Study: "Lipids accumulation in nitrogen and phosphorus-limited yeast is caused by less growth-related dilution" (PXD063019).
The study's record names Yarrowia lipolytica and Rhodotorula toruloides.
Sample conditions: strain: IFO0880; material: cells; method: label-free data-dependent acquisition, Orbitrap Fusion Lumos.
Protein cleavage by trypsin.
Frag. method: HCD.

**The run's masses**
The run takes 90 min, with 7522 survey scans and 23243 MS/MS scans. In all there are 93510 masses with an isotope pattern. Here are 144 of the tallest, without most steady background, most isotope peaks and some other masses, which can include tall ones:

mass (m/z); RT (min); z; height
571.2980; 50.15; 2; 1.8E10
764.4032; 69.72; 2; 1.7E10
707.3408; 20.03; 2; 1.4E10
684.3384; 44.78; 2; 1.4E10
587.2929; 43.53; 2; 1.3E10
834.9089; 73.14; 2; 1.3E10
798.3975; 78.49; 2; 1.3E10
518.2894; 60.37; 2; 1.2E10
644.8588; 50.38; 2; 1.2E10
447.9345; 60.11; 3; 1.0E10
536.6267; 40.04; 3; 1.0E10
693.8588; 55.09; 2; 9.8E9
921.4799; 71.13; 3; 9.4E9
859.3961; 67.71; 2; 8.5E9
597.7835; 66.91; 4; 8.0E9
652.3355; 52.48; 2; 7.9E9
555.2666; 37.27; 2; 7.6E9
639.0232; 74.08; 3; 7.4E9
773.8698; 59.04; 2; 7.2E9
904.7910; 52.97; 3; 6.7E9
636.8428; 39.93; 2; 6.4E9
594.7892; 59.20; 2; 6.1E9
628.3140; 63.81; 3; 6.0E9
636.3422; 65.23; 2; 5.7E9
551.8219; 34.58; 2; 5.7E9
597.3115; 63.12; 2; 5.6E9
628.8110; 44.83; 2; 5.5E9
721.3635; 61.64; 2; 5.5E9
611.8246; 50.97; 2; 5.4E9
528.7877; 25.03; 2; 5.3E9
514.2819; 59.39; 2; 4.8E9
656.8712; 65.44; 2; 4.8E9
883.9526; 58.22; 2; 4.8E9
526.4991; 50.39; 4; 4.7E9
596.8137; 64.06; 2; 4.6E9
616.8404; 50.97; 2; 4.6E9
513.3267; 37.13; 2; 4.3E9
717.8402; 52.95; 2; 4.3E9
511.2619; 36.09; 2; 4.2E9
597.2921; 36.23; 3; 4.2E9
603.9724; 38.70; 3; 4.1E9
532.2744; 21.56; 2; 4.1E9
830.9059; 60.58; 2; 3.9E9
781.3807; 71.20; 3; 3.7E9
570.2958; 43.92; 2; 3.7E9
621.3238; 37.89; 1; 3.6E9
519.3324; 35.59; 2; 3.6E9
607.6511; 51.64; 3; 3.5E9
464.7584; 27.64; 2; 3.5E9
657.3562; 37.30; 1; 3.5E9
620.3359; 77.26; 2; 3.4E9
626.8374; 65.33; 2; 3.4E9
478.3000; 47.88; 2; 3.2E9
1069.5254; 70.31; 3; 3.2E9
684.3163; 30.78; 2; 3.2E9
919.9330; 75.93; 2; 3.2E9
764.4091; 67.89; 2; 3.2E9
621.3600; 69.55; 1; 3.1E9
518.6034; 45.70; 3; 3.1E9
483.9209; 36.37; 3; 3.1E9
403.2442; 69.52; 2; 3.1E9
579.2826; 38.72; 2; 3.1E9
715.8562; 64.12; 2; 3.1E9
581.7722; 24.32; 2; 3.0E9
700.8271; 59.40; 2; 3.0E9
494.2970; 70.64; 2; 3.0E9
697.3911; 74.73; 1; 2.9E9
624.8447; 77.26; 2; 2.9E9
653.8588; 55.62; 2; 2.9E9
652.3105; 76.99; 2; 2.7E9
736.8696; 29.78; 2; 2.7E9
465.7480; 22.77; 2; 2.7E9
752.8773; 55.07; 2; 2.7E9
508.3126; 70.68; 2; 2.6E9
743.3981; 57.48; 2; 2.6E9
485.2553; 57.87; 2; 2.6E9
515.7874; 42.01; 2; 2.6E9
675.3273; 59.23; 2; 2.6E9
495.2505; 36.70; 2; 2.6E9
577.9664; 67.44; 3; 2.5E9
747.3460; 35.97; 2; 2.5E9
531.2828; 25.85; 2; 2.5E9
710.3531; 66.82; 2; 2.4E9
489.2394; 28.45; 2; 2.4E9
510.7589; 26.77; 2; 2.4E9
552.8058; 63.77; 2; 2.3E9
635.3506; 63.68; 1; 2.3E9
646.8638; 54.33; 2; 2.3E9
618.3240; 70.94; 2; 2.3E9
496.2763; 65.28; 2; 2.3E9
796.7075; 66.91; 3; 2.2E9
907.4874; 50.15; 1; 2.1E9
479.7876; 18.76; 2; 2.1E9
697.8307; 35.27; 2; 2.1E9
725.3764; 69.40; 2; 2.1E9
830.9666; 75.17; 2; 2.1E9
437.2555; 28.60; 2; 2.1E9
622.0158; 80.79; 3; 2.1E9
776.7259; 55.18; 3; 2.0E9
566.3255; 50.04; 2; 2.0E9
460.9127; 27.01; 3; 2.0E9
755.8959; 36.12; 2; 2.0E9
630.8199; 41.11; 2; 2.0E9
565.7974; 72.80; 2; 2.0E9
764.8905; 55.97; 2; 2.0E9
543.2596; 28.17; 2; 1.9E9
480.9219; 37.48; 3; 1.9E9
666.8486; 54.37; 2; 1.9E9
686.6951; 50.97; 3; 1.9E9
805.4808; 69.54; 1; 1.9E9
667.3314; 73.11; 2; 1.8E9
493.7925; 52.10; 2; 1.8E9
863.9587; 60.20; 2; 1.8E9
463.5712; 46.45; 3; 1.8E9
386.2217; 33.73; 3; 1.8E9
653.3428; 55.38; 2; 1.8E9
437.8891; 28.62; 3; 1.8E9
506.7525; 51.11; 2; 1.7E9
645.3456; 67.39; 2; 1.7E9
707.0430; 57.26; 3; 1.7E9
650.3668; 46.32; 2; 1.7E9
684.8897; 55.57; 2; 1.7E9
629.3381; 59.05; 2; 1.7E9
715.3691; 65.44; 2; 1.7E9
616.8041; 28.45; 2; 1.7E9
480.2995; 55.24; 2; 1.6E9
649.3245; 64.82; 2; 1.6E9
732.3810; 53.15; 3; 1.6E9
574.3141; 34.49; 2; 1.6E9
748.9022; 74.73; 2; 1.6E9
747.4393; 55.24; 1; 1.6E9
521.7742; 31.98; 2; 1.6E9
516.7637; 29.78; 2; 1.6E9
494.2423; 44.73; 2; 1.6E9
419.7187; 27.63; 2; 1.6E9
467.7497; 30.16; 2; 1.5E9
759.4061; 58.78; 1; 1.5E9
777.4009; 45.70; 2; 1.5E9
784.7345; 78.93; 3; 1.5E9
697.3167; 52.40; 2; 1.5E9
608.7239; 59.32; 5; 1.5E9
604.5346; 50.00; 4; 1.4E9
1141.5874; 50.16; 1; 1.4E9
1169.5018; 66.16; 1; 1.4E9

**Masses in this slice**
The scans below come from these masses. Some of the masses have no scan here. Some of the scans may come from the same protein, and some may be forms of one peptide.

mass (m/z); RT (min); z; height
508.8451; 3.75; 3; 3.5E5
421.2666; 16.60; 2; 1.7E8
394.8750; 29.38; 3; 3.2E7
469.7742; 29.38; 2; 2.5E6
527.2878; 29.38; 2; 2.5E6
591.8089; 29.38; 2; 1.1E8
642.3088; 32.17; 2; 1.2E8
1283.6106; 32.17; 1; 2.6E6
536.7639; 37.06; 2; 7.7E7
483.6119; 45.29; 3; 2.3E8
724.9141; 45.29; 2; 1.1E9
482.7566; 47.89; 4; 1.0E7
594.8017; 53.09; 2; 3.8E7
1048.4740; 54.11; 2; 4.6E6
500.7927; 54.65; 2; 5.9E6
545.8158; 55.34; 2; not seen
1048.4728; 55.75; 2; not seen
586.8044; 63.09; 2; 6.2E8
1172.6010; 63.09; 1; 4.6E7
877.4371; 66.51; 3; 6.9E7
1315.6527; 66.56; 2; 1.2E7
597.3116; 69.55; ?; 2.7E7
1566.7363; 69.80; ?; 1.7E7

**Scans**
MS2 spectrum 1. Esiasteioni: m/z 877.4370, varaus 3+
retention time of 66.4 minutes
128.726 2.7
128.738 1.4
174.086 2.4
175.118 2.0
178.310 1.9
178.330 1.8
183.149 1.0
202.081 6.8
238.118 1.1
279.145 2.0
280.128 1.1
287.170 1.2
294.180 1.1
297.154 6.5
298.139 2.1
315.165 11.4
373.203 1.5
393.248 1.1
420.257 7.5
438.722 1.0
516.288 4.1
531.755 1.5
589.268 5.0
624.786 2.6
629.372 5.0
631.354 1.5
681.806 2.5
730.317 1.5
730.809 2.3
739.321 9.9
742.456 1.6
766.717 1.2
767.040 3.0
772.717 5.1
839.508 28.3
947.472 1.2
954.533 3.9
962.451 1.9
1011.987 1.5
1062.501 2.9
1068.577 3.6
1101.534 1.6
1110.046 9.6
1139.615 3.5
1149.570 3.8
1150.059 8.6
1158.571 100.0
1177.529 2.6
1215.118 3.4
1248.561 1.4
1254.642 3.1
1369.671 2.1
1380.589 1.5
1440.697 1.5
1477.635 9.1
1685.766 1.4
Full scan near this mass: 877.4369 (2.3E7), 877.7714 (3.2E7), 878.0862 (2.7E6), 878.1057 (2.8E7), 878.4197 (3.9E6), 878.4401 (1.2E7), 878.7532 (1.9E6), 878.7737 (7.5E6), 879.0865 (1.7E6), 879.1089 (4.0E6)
Best candidate: NSLPPVVTHNMADDANDPILNQVR (0.99)
Peaks accounted for:
174.086 a2
175.118 y1
202.081 b2
287.170 a3
294.180 int(PPV)
297.154 b3-H2O
298.139 b3-NH3
315.165 b3
393.248 int(PPVV)
420.257 y7 2+
516.288 y4
629.372 y5
631.354 int(PPVVTH)
742.456 y6
772.717 y21 3+
839.508 y7
954.533 y8
962.451 y17 2+
1011.987 y18 2+
1068.577 y9
1101.534 y20-NH3 2+
1110.046 y20 2+
1139.615 y10
1149.570 y21-H2O 2+
1150.059 y21-NH3 2+
1158.571 y21 2+
1215.118 y22 2+
1254.642 y11
1369.671 y12
1440.697 y13

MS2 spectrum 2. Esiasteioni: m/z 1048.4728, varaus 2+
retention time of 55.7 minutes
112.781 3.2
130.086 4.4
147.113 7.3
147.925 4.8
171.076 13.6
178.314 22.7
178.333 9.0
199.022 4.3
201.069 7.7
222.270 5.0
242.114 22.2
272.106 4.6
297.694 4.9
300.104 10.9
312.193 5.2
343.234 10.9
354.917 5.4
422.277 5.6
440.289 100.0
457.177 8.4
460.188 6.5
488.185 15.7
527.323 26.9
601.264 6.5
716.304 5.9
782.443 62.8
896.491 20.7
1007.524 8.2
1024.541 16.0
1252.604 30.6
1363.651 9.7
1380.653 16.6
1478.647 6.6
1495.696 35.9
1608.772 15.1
Best candidate: TSAC[Nethylmaleimide]LDQC[Nethylmaleimide]QNPSASPPVK (0.99)
Peaks accounted for:
130.086 y1-NH3
147.113 y1
171.076 b2-H2O
242.114 b3-H2O
272.106 int(AC[Nethylmaleimide]-CO)
300.104 int(AC[Nethylmaleimide])
343.234 y3
422.277 y4-H2O
440.289 y4
457.177 int(C[Nethylmaleimide]LD)
460.188 a4
488.185 b4
527.323 y5
601.264 b5
716.304 b6
782.443 y8
896.491 y9
1007.524 y10-NH3
1024.541 y10
1252.604 y11
1363.651 y12-NH3
1380.653 y12
1478.647 y13-NH3
1495.696 y13
1608.772 y14

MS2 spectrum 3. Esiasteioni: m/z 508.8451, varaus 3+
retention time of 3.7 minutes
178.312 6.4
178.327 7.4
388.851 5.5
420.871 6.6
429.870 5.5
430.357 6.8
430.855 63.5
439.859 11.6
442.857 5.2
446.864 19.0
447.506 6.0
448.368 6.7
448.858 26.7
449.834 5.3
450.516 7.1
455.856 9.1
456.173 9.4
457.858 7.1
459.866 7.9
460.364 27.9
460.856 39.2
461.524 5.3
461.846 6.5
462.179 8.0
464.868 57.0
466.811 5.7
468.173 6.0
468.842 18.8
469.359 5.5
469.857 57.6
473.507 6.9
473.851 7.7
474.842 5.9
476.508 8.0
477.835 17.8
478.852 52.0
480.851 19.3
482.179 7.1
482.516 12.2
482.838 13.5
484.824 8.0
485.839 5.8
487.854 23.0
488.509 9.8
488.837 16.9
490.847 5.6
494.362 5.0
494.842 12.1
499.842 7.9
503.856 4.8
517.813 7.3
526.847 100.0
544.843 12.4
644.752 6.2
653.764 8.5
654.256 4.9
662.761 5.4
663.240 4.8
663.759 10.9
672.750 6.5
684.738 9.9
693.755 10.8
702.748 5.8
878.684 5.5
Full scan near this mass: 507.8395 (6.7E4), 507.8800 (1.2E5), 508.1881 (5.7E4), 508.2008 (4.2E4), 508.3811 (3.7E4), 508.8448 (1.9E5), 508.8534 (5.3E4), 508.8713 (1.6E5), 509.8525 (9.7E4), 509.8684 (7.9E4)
Best candidate: no confident match

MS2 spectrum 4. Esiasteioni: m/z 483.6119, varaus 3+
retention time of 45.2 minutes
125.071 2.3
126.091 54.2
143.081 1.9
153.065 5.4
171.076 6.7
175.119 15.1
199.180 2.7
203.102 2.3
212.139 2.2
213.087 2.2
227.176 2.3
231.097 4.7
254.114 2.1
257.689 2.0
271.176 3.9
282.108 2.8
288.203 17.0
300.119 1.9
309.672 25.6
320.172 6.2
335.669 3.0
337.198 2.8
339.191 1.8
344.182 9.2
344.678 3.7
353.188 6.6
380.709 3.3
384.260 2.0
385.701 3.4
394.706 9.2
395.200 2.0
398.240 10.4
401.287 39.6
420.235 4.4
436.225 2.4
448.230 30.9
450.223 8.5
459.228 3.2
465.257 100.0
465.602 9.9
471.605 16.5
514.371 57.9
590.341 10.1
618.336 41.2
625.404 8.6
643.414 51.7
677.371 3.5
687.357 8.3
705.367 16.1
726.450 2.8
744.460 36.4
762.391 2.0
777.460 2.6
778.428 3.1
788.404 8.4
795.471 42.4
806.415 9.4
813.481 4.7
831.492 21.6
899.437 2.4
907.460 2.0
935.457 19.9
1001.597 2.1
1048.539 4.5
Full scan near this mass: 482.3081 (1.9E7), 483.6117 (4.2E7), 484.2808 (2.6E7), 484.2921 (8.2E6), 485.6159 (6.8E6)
Best candidate: RYQK[Acetyl]STELLIR (0.90)
Peaks accounted for:
126.091 immonium K(ac)-NH3
175.119 y1
199.180 int(LL-CO)
203.102 int(TE-CO)
213.087 int(TE-H2O)
227.176 int(LL)
231.097 int(TE)
257.689 y4 2+
271.176 y2-NH3
288.203 y2
309.672 b4 2+
320.172 b2
344.182 b5-H2O 2+
344.678 b5-NH3 2+
353.188 b5 2+
384.260 y3-NH3
394.706 b6-H2O 2+
395.200 b6-NH3 2+
401.287 y3
420.235 a3
448.230 b3
459.228 b7-H2O 2+
514.371 y4
590.341 a4
618.336 b4
625.404 y5-H2O
643.414 y5
677.371 a5
687.357 b5-H2O
705.367 b5
726.450 y6-H2O
744.460 y6
788.404 b6-H2O
806.415 b6
813.481 y7-H2O
831.492 y7
907.460 a7
935.457 b7
1001.597 y8
1048.539 b8

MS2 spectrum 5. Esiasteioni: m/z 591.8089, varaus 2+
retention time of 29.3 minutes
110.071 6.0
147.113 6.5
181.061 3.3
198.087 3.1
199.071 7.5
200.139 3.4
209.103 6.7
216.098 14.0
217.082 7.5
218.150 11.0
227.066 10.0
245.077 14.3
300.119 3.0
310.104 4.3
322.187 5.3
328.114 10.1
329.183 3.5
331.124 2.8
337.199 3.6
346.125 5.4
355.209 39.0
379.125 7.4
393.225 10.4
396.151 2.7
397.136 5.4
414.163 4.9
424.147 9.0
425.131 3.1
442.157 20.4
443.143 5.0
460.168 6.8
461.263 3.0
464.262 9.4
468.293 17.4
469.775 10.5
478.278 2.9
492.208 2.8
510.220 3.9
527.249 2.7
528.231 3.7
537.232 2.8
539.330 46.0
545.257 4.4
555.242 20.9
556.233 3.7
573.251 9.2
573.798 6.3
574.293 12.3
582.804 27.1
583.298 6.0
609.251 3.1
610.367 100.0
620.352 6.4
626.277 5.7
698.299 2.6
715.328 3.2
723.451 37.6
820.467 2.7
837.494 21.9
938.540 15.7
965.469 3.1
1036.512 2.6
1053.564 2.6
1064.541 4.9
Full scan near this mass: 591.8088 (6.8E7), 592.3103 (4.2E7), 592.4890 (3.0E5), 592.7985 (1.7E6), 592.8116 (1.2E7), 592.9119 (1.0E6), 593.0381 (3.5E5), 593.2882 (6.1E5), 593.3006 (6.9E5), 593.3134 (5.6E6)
Best candidate: EDTNLAAIHAK (0.99)
Peaks accounted for:
110.071 immonium H
147.113 y1
198.087 int(TN-H2O)
200.139 y2-H2O
209.103 int(HA)
216.098 int(TN)
217.082 a2
218.150 y2
227.066 b2-H2O
245.077 b2
322.187 int(AIH)
328.114 b3-H2O
329.183 int(TNL)
331.124 int(DTN)
337.199 y3-H2O
346.125 b3
355.209 y3
393.225 int(AAIH)
442.157 b4-H2O
443.143 b4-NH3
460.168 b4
461.263 y9-NH3 2+
468.293 y4
469.775 y9 2+
539.330 y5
545.257 a5
555.242 b5-H2O
573.251 b5
582.804 parent-H2O 2+
583.298 parent-NH3 2+
610.367 y6
626.277 b6-H2O
698.299 b7-NH3
715.328 b7
723.451 y7
820.467 y8-NH3
837.494 y8
938.540 y9
965.469 b9
1036.512 b10
1053.564 y10

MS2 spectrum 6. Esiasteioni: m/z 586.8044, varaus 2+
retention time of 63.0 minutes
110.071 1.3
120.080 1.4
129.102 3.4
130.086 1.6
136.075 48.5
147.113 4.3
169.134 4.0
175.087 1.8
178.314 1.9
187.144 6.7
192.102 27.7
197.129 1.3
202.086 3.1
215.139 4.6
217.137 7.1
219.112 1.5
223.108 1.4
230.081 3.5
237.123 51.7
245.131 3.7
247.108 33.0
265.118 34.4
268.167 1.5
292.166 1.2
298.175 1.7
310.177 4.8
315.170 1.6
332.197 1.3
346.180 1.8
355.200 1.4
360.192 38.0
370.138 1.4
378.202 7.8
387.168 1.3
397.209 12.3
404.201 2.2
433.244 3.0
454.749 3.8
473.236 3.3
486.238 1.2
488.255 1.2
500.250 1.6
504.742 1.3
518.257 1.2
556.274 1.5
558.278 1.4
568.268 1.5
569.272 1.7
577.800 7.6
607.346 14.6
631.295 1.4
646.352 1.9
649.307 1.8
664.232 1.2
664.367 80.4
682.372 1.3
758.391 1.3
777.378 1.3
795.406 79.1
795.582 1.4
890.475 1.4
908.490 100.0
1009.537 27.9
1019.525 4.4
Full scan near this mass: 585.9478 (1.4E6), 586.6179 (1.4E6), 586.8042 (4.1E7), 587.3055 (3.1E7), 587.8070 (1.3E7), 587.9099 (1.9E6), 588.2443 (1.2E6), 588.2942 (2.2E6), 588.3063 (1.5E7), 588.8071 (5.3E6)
Best candidate: YTLMGPLSYK (0.99)
Peaks accounted for:
129.102 y1-H2O
130.086 y1-NH3
136.075 immonium Y
147.113 y1
187.144 int(TL-CO)
197.129 int(TL-H2O)
215.139 int(TL)
217.137 int(LM-CO)
237.123 a2
245.131 int(LM)
247.108 b2-H2O
265.118 b2
268.167 int(GPL)
292.166 y2-H2O
298.175 int(PLS)
310.177 y2
346.180 int(TLM)
355.200 int(GPLS)
360.192 b3-H2O
378.202 b3
397.209 y3
454.749 y8 2+
577.800 parent-H2O 2+
607.346 y5
646.352 y6-H2O
664.367 y6
758.391 b7-H2O
795.406 y7
890.475 y8-H2O
908.490 y8
1009.537 y9

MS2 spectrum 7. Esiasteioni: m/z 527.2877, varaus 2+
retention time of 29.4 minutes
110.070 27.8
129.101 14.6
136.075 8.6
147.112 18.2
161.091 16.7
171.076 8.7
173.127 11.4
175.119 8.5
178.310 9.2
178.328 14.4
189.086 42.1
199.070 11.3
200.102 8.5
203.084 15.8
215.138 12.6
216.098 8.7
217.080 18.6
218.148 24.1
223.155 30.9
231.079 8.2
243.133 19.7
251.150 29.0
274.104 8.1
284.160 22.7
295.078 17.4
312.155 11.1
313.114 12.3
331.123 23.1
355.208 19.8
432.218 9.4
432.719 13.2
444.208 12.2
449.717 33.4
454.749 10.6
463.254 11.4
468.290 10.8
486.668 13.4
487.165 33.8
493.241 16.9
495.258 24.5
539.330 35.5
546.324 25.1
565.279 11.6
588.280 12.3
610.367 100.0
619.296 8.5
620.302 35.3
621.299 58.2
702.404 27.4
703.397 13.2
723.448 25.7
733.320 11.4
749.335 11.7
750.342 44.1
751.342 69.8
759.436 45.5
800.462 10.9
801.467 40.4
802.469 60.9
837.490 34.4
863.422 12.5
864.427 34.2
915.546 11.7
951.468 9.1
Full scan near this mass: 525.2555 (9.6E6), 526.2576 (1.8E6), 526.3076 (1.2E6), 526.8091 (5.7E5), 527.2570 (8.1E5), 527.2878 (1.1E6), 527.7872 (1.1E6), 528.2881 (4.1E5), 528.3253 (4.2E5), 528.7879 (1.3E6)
Against scan 5, the neutral mass is about 129.04 Da lighter. The two peak together, so the shorter may have broken off the longer in the ion source. Shared peaks include scan 5's y1, y2, y3, y4, y5, y6, y7 and y8. Moved by the same mass: that scan's b3 to 217.080 (b2 here), b4 to 331.123 (b3 here), b5 to 444.208 (b4 here).
Best candidate: DTNLAAIHAK (0.99)
Peaks accounted for:
110.070 immonium H
129.101 y1-H2O
147.112 y1
189.086 a2
199.070 b2-H2O
217.080 b2
218.148 y2
313.114 b3-H2O
331.123 b3
355.208 y3
444.208 b4
468.290 y4
539.330 y5
610.367 y6
723.448 y7
837.490 y8

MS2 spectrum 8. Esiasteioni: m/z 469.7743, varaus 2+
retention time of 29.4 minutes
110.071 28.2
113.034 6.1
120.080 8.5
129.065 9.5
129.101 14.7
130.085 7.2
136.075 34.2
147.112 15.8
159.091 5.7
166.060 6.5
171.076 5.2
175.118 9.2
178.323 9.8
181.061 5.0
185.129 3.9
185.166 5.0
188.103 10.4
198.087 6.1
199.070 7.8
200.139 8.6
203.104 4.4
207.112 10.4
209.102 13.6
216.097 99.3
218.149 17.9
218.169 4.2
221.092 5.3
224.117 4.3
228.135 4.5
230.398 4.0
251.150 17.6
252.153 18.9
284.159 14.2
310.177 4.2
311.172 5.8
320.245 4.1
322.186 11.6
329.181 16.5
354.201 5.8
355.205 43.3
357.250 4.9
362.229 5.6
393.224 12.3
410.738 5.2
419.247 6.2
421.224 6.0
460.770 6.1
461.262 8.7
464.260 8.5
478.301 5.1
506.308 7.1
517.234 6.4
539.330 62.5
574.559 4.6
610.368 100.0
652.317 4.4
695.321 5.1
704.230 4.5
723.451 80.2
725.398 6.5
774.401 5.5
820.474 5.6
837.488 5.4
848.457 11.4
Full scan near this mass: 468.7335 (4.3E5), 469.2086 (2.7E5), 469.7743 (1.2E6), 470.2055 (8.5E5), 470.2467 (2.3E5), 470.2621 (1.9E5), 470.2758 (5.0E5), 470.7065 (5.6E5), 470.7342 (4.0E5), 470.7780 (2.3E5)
Against scan 7, this peptide measures about 115.03 Da lighter. The two peak together, so the shorter may have broken off the longer in the ion source. Recurring here: that scan's y1, y2, y3, y5, y6, y7 and y8. Moved by the same mass: scan 7's b3 to 216.097 (b2 here), b4 to 329.181 (b3 here).
Best candidate: TNLAAIHAK (0.99)
Peaks accounted for:
110.071 immonium H
129.101 y1-H2O
130.085 y1-NH3
147.112 y1
185.129 int(LA)
188.103 a2
198.087 b2-H2O
199.070 b2-NH3
200.139 y2-H2O
209.102 int(HA)
216.097 b2
218.149 y2
228.135 int(NL)
251.150 int(IH)
311.172 b3-H2O
322.186 int(AIH)
329.181 b3
355.205 y3
362.229 y7 2+
393.224 int(AAIH)
410.738 y8-NH3 2+
419.247 y8 2+
460.770 parent-H2O 2+
461.262 parent-NH3 2+
539.330 y5
610.368 y6
723.451 y7
820.474 y8-NH3
837.488 y8

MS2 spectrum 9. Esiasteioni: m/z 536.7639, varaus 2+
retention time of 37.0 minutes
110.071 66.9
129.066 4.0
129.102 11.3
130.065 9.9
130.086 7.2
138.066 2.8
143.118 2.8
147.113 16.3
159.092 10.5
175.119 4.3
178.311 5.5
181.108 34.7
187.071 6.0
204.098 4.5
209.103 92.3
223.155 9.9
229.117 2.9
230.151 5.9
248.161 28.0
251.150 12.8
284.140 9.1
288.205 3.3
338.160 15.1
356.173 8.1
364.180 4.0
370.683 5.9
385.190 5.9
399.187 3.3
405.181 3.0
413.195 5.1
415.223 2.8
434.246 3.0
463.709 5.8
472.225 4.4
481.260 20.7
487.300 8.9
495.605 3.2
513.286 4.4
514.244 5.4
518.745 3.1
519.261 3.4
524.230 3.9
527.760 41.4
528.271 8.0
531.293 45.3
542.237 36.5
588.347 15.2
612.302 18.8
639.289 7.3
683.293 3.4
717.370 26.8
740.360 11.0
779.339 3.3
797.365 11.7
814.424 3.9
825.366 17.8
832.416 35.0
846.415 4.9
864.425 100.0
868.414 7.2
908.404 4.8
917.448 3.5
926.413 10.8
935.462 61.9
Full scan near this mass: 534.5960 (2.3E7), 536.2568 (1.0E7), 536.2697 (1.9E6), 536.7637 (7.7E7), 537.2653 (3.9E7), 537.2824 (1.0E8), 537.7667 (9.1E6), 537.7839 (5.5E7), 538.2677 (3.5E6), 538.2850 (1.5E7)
Best candidate: HAFGEPWTK (0.99)
Peaks accounted for:
110.071 immonium H
129.102 y1-H2O
130.086 y1-NH3
147.113 y1
159.092 immonium W
181.108 a2
187.071 int(GE)
209.103 b2
230.151 y2-H2O
248.161 y2
284.140 int(PW)
338.160 b3-H2O
356.173 b3
385.190 int(PWT)
413.195 b4
463.709 b8 2+
513.286 y4-H2O
514.244 a5
524.230 b5-H2O
527.760 parent-H2O 2+
531.293 y4
542.237 b5
639.289 b6
825.366 b7
846.415 y7-H2O
864.425 y7
908.404 b8-H2O
917.448 y8-H2O
926.413 b8
935.462 y8

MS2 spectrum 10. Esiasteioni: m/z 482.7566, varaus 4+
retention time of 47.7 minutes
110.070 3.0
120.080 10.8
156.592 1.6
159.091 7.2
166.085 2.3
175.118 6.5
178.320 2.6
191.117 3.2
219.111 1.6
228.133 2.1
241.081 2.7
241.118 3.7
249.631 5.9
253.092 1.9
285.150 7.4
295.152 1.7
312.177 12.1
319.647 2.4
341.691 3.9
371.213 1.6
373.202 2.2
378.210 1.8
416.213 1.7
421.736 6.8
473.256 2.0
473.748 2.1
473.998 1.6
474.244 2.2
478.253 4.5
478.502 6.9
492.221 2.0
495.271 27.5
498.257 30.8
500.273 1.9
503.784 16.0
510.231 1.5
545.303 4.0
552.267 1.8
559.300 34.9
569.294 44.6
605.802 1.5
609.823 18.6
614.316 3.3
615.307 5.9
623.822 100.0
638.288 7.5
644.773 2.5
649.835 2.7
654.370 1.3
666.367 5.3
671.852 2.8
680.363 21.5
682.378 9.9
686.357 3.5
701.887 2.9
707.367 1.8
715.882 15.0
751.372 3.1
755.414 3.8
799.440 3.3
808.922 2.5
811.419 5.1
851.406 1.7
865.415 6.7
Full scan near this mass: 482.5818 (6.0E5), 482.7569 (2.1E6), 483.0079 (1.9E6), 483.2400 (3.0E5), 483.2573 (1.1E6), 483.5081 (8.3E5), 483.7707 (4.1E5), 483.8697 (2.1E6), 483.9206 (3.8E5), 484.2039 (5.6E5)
Best candidate: RVTRPMTFQELAWHR (0.99)
Peaks accounted for:
110.070 immonium H
120.080 b2-NH3 2+
156.592 y2 2+
159.091 immonium W
175.118 y1
228.133 y5 3+
241.118 y3-NH3 2+
249.631 y3 2+
285.150 y4 2+
295.152 y2-NH3
312.177 y2
341.691 y5 2+
371.213 b6 2+
373.202 b9 3+
416.213 b10 3+
421.736 b7 2+
478.253 parent-H2O 4+
478.502 parent-NH3 4+
495.271 b8 2+
498.257 y3
552.267 y4-NH3
559.300 b9 2+
569.294 y4
615.307 b10-NH3 2+
623.822 b10 2+
671.852 b11-NH3 2+
680.363 b11 2+
682.378 y5
707.367 b12-NH3 2+
715.882 b12 2+
808.922 b13 2+
811.419 y6

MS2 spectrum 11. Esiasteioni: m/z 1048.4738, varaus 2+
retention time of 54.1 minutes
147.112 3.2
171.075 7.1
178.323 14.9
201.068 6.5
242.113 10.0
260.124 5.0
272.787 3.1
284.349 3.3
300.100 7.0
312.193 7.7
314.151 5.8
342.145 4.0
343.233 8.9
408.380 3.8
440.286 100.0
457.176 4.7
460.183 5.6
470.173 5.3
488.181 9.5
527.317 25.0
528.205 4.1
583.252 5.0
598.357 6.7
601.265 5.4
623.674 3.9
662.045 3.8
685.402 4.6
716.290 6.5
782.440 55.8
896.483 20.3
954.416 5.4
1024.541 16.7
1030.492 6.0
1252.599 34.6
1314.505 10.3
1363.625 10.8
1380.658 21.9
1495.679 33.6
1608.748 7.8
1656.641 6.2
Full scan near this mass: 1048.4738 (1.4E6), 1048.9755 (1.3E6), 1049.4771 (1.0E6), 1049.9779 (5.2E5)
Same precursor as scan 2, but 2 min earlier. Recurring here: scan 2's y5, y8, y9, y10, y11, y12, y13 and y14.
Best candidate: TSAC[Nethylmaleimide]LDQC[Nethylmaleimide]QNPSASPPVK (0.99)
Peaks accounted for:
147.112 y1
171.075 b2-H2O
242.113 b3-H2O
260.124 b3
300.100 int(AC[Nethylmaleimide])
314.151 int(C[Nethylmaleimide]L-CO)
342.145 int(C[Nethylmaleimide]L)
343.233 y3
440.286 y4
457.176 int(C[Nethylmaleimide]LD)
460.183 a4
470.173 b4-H2O
488.181 b4
527.317 y5
583.252 b5-H2O
598.357 y6
601.265 b5
716.290 b6
782.440 y8
896.483 y9
1024.541 y10
1252.599 y11
1314.505 b10
1363.625 y12-NH3
1380.658 y12
1495.679 y13
1608.748 y14
1656.641 b14

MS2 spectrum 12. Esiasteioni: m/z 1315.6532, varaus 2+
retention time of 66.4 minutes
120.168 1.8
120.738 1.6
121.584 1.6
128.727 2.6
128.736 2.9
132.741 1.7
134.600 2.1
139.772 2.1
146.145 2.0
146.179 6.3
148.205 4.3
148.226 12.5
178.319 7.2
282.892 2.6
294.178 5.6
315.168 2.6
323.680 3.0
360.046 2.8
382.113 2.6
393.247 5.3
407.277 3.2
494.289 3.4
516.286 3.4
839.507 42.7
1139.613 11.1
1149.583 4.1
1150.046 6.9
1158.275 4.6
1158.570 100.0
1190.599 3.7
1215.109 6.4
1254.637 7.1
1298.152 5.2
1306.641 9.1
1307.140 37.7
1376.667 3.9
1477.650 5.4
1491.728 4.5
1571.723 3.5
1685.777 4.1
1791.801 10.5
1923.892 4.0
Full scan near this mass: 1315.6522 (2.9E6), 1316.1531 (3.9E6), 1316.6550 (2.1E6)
Same neutral mass as scan 1, in a different charge state and at about the same time. The peaks in common include scan 1's b3, y4, y7, y10, y11, y21 2+ and y22 2+.
Best candidate: NSLPPVVTHNMADDANDPILNQVR (0.90)
Peaks accounted for:
294.178 int(PPV)
315.168 b3
393.247 int(PPVV)
516.286 y4
839.507 y7
1139.613 y10
1149.583 y21-H2O 2+
1150.046 y21-NH3 2+
1158.570 y21 2+
1190.599 b11
1215.109 y22 2+
1254.637 y11
1306.641 parent-H2O 2+
1307.140 parent-NH3 2+
1376.667 b13
1571.723 y14
1685.777 y15
1791.801 b17
1923.892 y17

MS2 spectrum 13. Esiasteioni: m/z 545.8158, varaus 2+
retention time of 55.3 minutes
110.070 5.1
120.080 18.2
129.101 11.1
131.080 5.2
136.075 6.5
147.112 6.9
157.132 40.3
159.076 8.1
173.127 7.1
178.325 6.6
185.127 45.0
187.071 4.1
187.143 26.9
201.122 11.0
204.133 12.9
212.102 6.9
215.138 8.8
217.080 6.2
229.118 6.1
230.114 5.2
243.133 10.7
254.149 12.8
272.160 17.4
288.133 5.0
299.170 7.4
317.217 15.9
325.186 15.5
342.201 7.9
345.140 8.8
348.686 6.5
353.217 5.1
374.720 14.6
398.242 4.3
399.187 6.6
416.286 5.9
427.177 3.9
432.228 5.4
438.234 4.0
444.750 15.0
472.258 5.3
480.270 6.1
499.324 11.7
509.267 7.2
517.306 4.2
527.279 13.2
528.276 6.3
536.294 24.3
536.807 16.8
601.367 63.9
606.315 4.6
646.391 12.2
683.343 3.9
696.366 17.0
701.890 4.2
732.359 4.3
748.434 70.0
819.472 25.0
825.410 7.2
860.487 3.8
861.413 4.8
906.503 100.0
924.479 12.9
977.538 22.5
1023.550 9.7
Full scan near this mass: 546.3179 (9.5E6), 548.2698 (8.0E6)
Best candidate: LASAFGGAVLGK (0.99)
Peaks accounted for:
120.080 immonium F
129.101 y1-H2O
131.080 int(AS-CO)
147.112 y1
157.132 a2
159.076 int(AS)
185.127 b2
204.133 y2
212.102 int(ASA-H2O)
230.114 int(ASA)
254.149 b3-H2O
272.160 b3
317.217 y3
325.186 b4-H2O
374.720 y8 2+
416.286 y4
444.750 y10-H2O 2+
472.258 b5-H2O
480.270 y11-H2O 2+
536.807 parent-H2O 2+
601.367 y7
748.434 y8
819.472 y9
906.503 y10
977.538 y11

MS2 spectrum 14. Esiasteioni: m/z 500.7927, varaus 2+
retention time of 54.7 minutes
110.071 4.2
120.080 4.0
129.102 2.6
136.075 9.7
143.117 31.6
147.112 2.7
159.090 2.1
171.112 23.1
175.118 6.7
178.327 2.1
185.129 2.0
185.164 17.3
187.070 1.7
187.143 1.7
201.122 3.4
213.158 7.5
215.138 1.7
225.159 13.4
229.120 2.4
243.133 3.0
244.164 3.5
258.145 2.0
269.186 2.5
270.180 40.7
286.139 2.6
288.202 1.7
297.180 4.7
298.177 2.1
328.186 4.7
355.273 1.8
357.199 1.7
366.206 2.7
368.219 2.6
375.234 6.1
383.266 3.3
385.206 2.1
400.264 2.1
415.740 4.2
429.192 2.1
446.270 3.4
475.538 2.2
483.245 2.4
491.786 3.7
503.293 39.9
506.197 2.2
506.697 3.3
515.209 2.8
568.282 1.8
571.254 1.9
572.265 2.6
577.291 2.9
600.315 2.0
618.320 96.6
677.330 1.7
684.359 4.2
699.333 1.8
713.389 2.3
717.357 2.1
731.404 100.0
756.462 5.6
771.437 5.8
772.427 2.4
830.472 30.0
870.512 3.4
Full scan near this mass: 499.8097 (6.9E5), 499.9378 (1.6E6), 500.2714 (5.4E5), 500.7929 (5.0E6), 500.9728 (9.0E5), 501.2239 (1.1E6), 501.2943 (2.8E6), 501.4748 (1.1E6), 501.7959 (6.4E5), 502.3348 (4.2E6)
Best candidate: GLVIDGASLR (0.99)
Peaks accounted for:
143.117 a2
171.112 b2
175.118 y1
185.164 int(LV-CO)
201.122 int(SL)
213.158 int(LV)
229.120 int(ID)
270.180 b3
286.139 int(IDG)
288.202 y2
328.186 int(VID)
355.273 a4
357.199 y7-H2O 2+
366.206 y7 2+
375.234 y3
383.266 b4
385.206 int(VIDG)
415.740 y8 2+
446.270 y4
491.786 parent-H2O 2+
503.293 y5
600.315 y6-H2O
618.320 y6
713.389 b8
731.404 y7
830.472 y8

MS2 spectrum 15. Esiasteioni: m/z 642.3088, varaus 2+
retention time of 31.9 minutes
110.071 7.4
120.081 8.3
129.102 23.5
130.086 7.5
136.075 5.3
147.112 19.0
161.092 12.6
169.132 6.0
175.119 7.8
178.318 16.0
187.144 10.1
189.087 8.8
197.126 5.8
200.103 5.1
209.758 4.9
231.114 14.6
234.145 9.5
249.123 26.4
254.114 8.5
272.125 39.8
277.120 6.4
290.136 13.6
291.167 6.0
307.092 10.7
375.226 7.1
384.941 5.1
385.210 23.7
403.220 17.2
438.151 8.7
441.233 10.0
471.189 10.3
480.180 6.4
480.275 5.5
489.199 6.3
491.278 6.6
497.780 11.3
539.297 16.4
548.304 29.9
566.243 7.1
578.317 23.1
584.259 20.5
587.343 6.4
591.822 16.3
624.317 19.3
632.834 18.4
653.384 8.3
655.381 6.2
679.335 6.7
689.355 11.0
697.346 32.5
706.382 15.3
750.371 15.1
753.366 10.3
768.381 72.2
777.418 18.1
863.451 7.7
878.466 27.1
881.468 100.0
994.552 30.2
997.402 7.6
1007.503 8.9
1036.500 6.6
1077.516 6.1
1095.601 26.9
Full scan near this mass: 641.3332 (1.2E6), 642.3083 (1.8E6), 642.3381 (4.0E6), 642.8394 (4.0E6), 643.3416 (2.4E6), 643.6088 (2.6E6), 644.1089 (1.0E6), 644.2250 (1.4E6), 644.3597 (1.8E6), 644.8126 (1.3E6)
Best candidate: EFETAQSSLGSK (0.99)
Peaks accounted for:
120.081 immonium F
129.102 y1-H2O
130.086 y1-NH3
147.112 y1
234.145 y2
249.123 a2
277.120 b2
291.167 y3
489.199 b4-H2O
491.278 y5
578.317 y6
689.355 y7-NH3
706.382 y7
777.418 y8
878.466 y9
1007.503 y10

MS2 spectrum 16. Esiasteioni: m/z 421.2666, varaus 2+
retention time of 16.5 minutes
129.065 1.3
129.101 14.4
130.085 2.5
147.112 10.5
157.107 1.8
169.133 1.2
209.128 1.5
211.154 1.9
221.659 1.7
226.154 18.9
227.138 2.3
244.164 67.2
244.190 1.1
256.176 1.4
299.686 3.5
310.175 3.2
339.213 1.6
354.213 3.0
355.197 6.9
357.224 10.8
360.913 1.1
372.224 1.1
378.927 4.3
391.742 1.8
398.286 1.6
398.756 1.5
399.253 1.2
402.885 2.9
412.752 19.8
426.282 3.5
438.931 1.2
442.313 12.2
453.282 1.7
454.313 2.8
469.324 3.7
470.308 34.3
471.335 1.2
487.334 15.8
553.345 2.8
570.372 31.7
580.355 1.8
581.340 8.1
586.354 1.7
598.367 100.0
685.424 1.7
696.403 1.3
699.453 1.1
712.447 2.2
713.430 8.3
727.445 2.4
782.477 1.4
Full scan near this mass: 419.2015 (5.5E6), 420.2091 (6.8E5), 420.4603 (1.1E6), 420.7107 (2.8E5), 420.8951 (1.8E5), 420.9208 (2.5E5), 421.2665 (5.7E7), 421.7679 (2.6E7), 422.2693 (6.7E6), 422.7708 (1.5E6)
Best candidate: RVTIQPK (0.99)
Peaks accounted for:
129.101 y1-H2O
130.085 y1-NH3
147.112 y1
226.154 y2-H2O
227.138 y2-NH3
244.164 y2
256.176 b2
299.686 b5 2+
339.213 b3-H2O
354.213 y3-H2O
355.197 y3-NH3
357.224 b3
372.224 y3
412.752 parent-NH3 2+
442.313 a4
453.282 b4-NH3
470.308 b4
570.372 a5
580.355 b5-H2O
581.340 b5-NH3
586.354 y5
598.367 b5
685.424 y6

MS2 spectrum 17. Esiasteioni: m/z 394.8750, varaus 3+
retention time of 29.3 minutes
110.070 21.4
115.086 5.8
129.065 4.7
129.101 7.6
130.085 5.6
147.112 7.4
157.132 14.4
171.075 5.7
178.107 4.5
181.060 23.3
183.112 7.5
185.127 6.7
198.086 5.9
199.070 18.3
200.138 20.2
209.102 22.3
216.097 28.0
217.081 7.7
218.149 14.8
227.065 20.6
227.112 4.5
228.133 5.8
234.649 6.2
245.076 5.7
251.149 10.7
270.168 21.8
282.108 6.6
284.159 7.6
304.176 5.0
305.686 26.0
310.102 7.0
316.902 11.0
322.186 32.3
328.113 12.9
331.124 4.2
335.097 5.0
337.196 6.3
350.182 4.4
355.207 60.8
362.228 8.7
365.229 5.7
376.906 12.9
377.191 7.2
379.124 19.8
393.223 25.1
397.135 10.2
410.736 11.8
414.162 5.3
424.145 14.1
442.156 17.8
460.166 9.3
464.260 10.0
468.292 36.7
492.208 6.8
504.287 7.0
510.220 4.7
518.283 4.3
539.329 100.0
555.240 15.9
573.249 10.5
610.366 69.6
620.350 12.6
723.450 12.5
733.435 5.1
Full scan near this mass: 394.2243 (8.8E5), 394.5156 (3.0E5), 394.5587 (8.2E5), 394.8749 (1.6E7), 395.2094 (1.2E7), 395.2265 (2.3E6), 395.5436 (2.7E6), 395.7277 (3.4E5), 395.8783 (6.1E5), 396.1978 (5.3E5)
Same neutral mass as scan 5, in a different charge state and at about the same time. Shared peaks include that scan's b5, y1, y2, y3, y4, y5, y6 and y7.
Best candidate: EDTNLAAIHAK (0.99)
Peaks accounted for:
110.070 immonium H
129.101 y1-H2O
130.085 y1-NH3
147.112 y1
157.132 int(LA-CO)
178.107 y3 2+
185.127 int(LA)
198.086 int(TN-H2O)
200.138 y2-H2O
209.102 int(HA)
216.097 int(TN)
217.081 a2
218.149 y2
227.065 b2-H2O
228.133 int(NL)
234.649 y4 2+
245.076 b2
251.149 int(IH)
270.168 y5 2+
305.686 y6 2+
322.186 int(AIH)
328.113 b3-H2O
331.124 int(DTN)
337.196 y3-H2O
355.207 y3
362.228 y7 2+
393.223 int(AAIH)
410.736 y8-NH3 2+
442.156 b4-H2O
460.166 b4
468.292 y4
518.283 y10-H2O 2+
539.329 y5
555.240 b5-H2O
573.249 b5
610.366 y6
723.450 y7

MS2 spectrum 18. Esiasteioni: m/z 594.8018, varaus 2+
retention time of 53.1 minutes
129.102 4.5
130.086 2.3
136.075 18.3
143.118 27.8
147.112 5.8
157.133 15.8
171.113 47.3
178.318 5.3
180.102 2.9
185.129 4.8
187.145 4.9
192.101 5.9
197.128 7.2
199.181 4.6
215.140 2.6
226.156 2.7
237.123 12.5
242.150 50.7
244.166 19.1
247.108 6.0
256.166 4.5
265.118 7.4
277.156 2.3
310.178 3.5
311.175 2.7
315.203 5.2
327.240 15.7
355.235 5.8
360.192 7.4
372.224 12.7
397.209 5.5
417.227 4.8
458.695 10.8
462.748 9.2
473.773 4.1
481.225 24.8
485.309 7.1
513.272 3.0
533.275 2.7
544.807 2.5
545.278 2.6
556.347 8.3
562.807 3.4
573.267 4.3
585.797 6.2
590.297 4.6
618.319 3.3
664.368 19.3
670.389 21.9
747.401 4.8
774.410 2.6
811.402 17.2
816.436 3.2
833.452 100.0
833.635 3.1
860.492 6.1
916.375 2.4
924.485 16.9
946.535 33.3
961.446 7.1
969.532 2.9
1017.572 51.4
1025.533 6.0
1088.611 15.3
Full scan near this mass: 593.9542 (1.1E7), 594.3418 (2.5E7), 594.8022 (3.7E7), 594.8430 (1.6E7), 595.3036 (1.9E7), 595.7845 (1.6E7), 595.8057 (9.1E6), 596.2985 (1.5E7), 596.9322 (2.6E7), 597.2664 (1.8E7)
Relative to scan 6, the neutral mass is about 15.99 Da heavier. The peaks in common include that scan's b2, y1, y2, y3 and y6. Moved by the same mass, divided by the ion's charge: scan 6's y7 to 811.402, y8 to 924.485, y8 2+ to 462.748, y9 to 1025.533.
Best candidate: YTLM[Oxidation]GPLSYK (0.99)
Peaks accounted for:
129.102 y1-H2O
130.086 y1-NH3
136.075 immonium Y
147.112 y1
237.123 a2
247.108 b2-H2O
265.118 b2
310.178 y2
360.192 b3-H2O
397.209 y3
462.748 y8 2+
513.272 y9 2+
562.807 parent-CH4SO 2+
585.797 parent-H2O 2+
664.368 y6
747.401 y7-CH4SO
811.402 y7
860.492 y8-CH4SO
924.485 y8
1025.533 y9

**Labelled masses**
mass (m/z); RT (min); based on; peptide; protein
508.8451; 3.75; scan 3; no label; -
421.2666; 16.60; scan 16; RVTIQPK; Histone-fold-containing protein (A0A2T0AHS0)
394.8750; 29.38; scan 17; EDTNLAAIHAK; Histone-fold-containing protein (A0A2T0AHS0)
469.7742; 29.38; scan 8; TNLAAIHAK; Histone-fold-containing protein (A0A2T0AHS0)
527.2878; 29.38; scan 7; DTNLAAIHAK; Histone-fold-containing protein (A0A2T0AHS0)
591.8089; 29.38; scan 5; EDTNLAAIHAK; Histone-fold-containing protein (A0A2T0AHS0)
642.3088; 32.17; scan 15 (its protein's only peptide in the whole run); EFETAQSSLGSK; Nitric oxide synthase-interacting protein zinc-finger domain-containing protein (A0A2T0AJG8) (rests on one peptide)
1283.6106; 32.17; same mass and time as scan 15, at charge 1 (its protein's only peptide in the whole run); EFETAQSSLGSK; Nitric oxide synthase-interacting protein zinc-finger domain-containing protein (A0A2T0AJG8) (rests on one peptide)
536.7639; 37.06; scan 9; HAFGEPWTK; Phospholipid-transporting ATPase (A0A2T0A784)
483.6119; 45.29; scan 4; RYQK[Acetyl]STELLIR; Histone-fold-containing protein (A0A2T0AHS0)
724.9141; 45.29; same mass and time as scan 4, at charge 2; RYQK[Acetyl]STELLIR; Histone-fold-containing protein (A0A2T0AHS0)
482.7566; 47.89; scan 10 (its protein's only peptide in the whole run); RVTRPMTFQELAWHR; Uncharacterized protein (A0A0K3CU84) (rests on one peptide)
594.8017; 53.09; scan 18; YTLM[Oxidation]GPLSYK; Glycogen [starch] synthase (A0A2T0A2L6)
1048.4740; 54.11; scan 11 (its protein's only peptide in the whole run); TSAC[Nethylmaleimide]LDQC[Nethylmaleimide]QNPSASPPVK; a variant or close relative of DUF7707 domain-containing protein (A0A511KIQ9) (rests on one peptide)
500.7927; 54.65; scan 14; GLVIDGASLR; Phospholipid-transporting ATPase (A0A2T0A784)
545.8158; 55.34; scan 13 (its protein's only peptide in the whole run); LASAFGGAVLGK; BY PROTMAP: gi|342321674|gb|EGU13606.1| Wee1 [Rhodotorula glutinis ATCC 204091] (A0A0K3CCL4) (rests on one peptide)
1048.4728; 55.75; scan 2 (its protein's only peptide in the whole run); TSAC[Nethylmaleimide]LDQC[Nethylmaleimide]QNPSASPPVK; a variant or close relative of DUF7707 domain-containing protein (A0A511KIQ9) (rests on one peptide)
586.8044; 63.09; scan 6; YTLMGPLSYK; Glycogen [starch] synthase (A0A2T0A2L6)
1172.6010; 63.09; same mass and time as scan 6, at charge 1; YTLMGPLSYK; Glycogen [starch] synthase (A0A2T0A2L6)
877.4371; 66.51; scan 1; NSLPPVVTHNMADDANDPILNQVR; Glycogen [starch] synthase (A0A2T0A2L6)
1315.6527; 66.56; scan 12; NSLPPVVTHNMADDANDPILNQVR; Glycogen [starch] synthase (A0A2T0A2L6)
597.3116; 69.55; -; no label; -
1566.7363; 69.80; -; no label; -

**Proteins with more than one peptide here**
- Scans 1, 6, 12 and 18: 2 peptides of Glycogen [starch] synthase (AAT19DRAFT_9596, A0A2T0A2L6). These scans cover residues 45-54 and 443-466 of its 755 residues.
- Scans 4, 5, 7, 8, 16 and 17: 5 peptides of Histone-fold-containing protein (AAT19DRAFT_8629, A0A2T0AHS0). These scans cover residues 78-88 and 130-147 of its 226 residues.
- Scans 9 and 14: 2 peptides of Phospholipid-transporting ATPase (AAT19DRAFT_15426, A0A2T0A784). These scans cover residues 1096-1114 of its 1638 residues.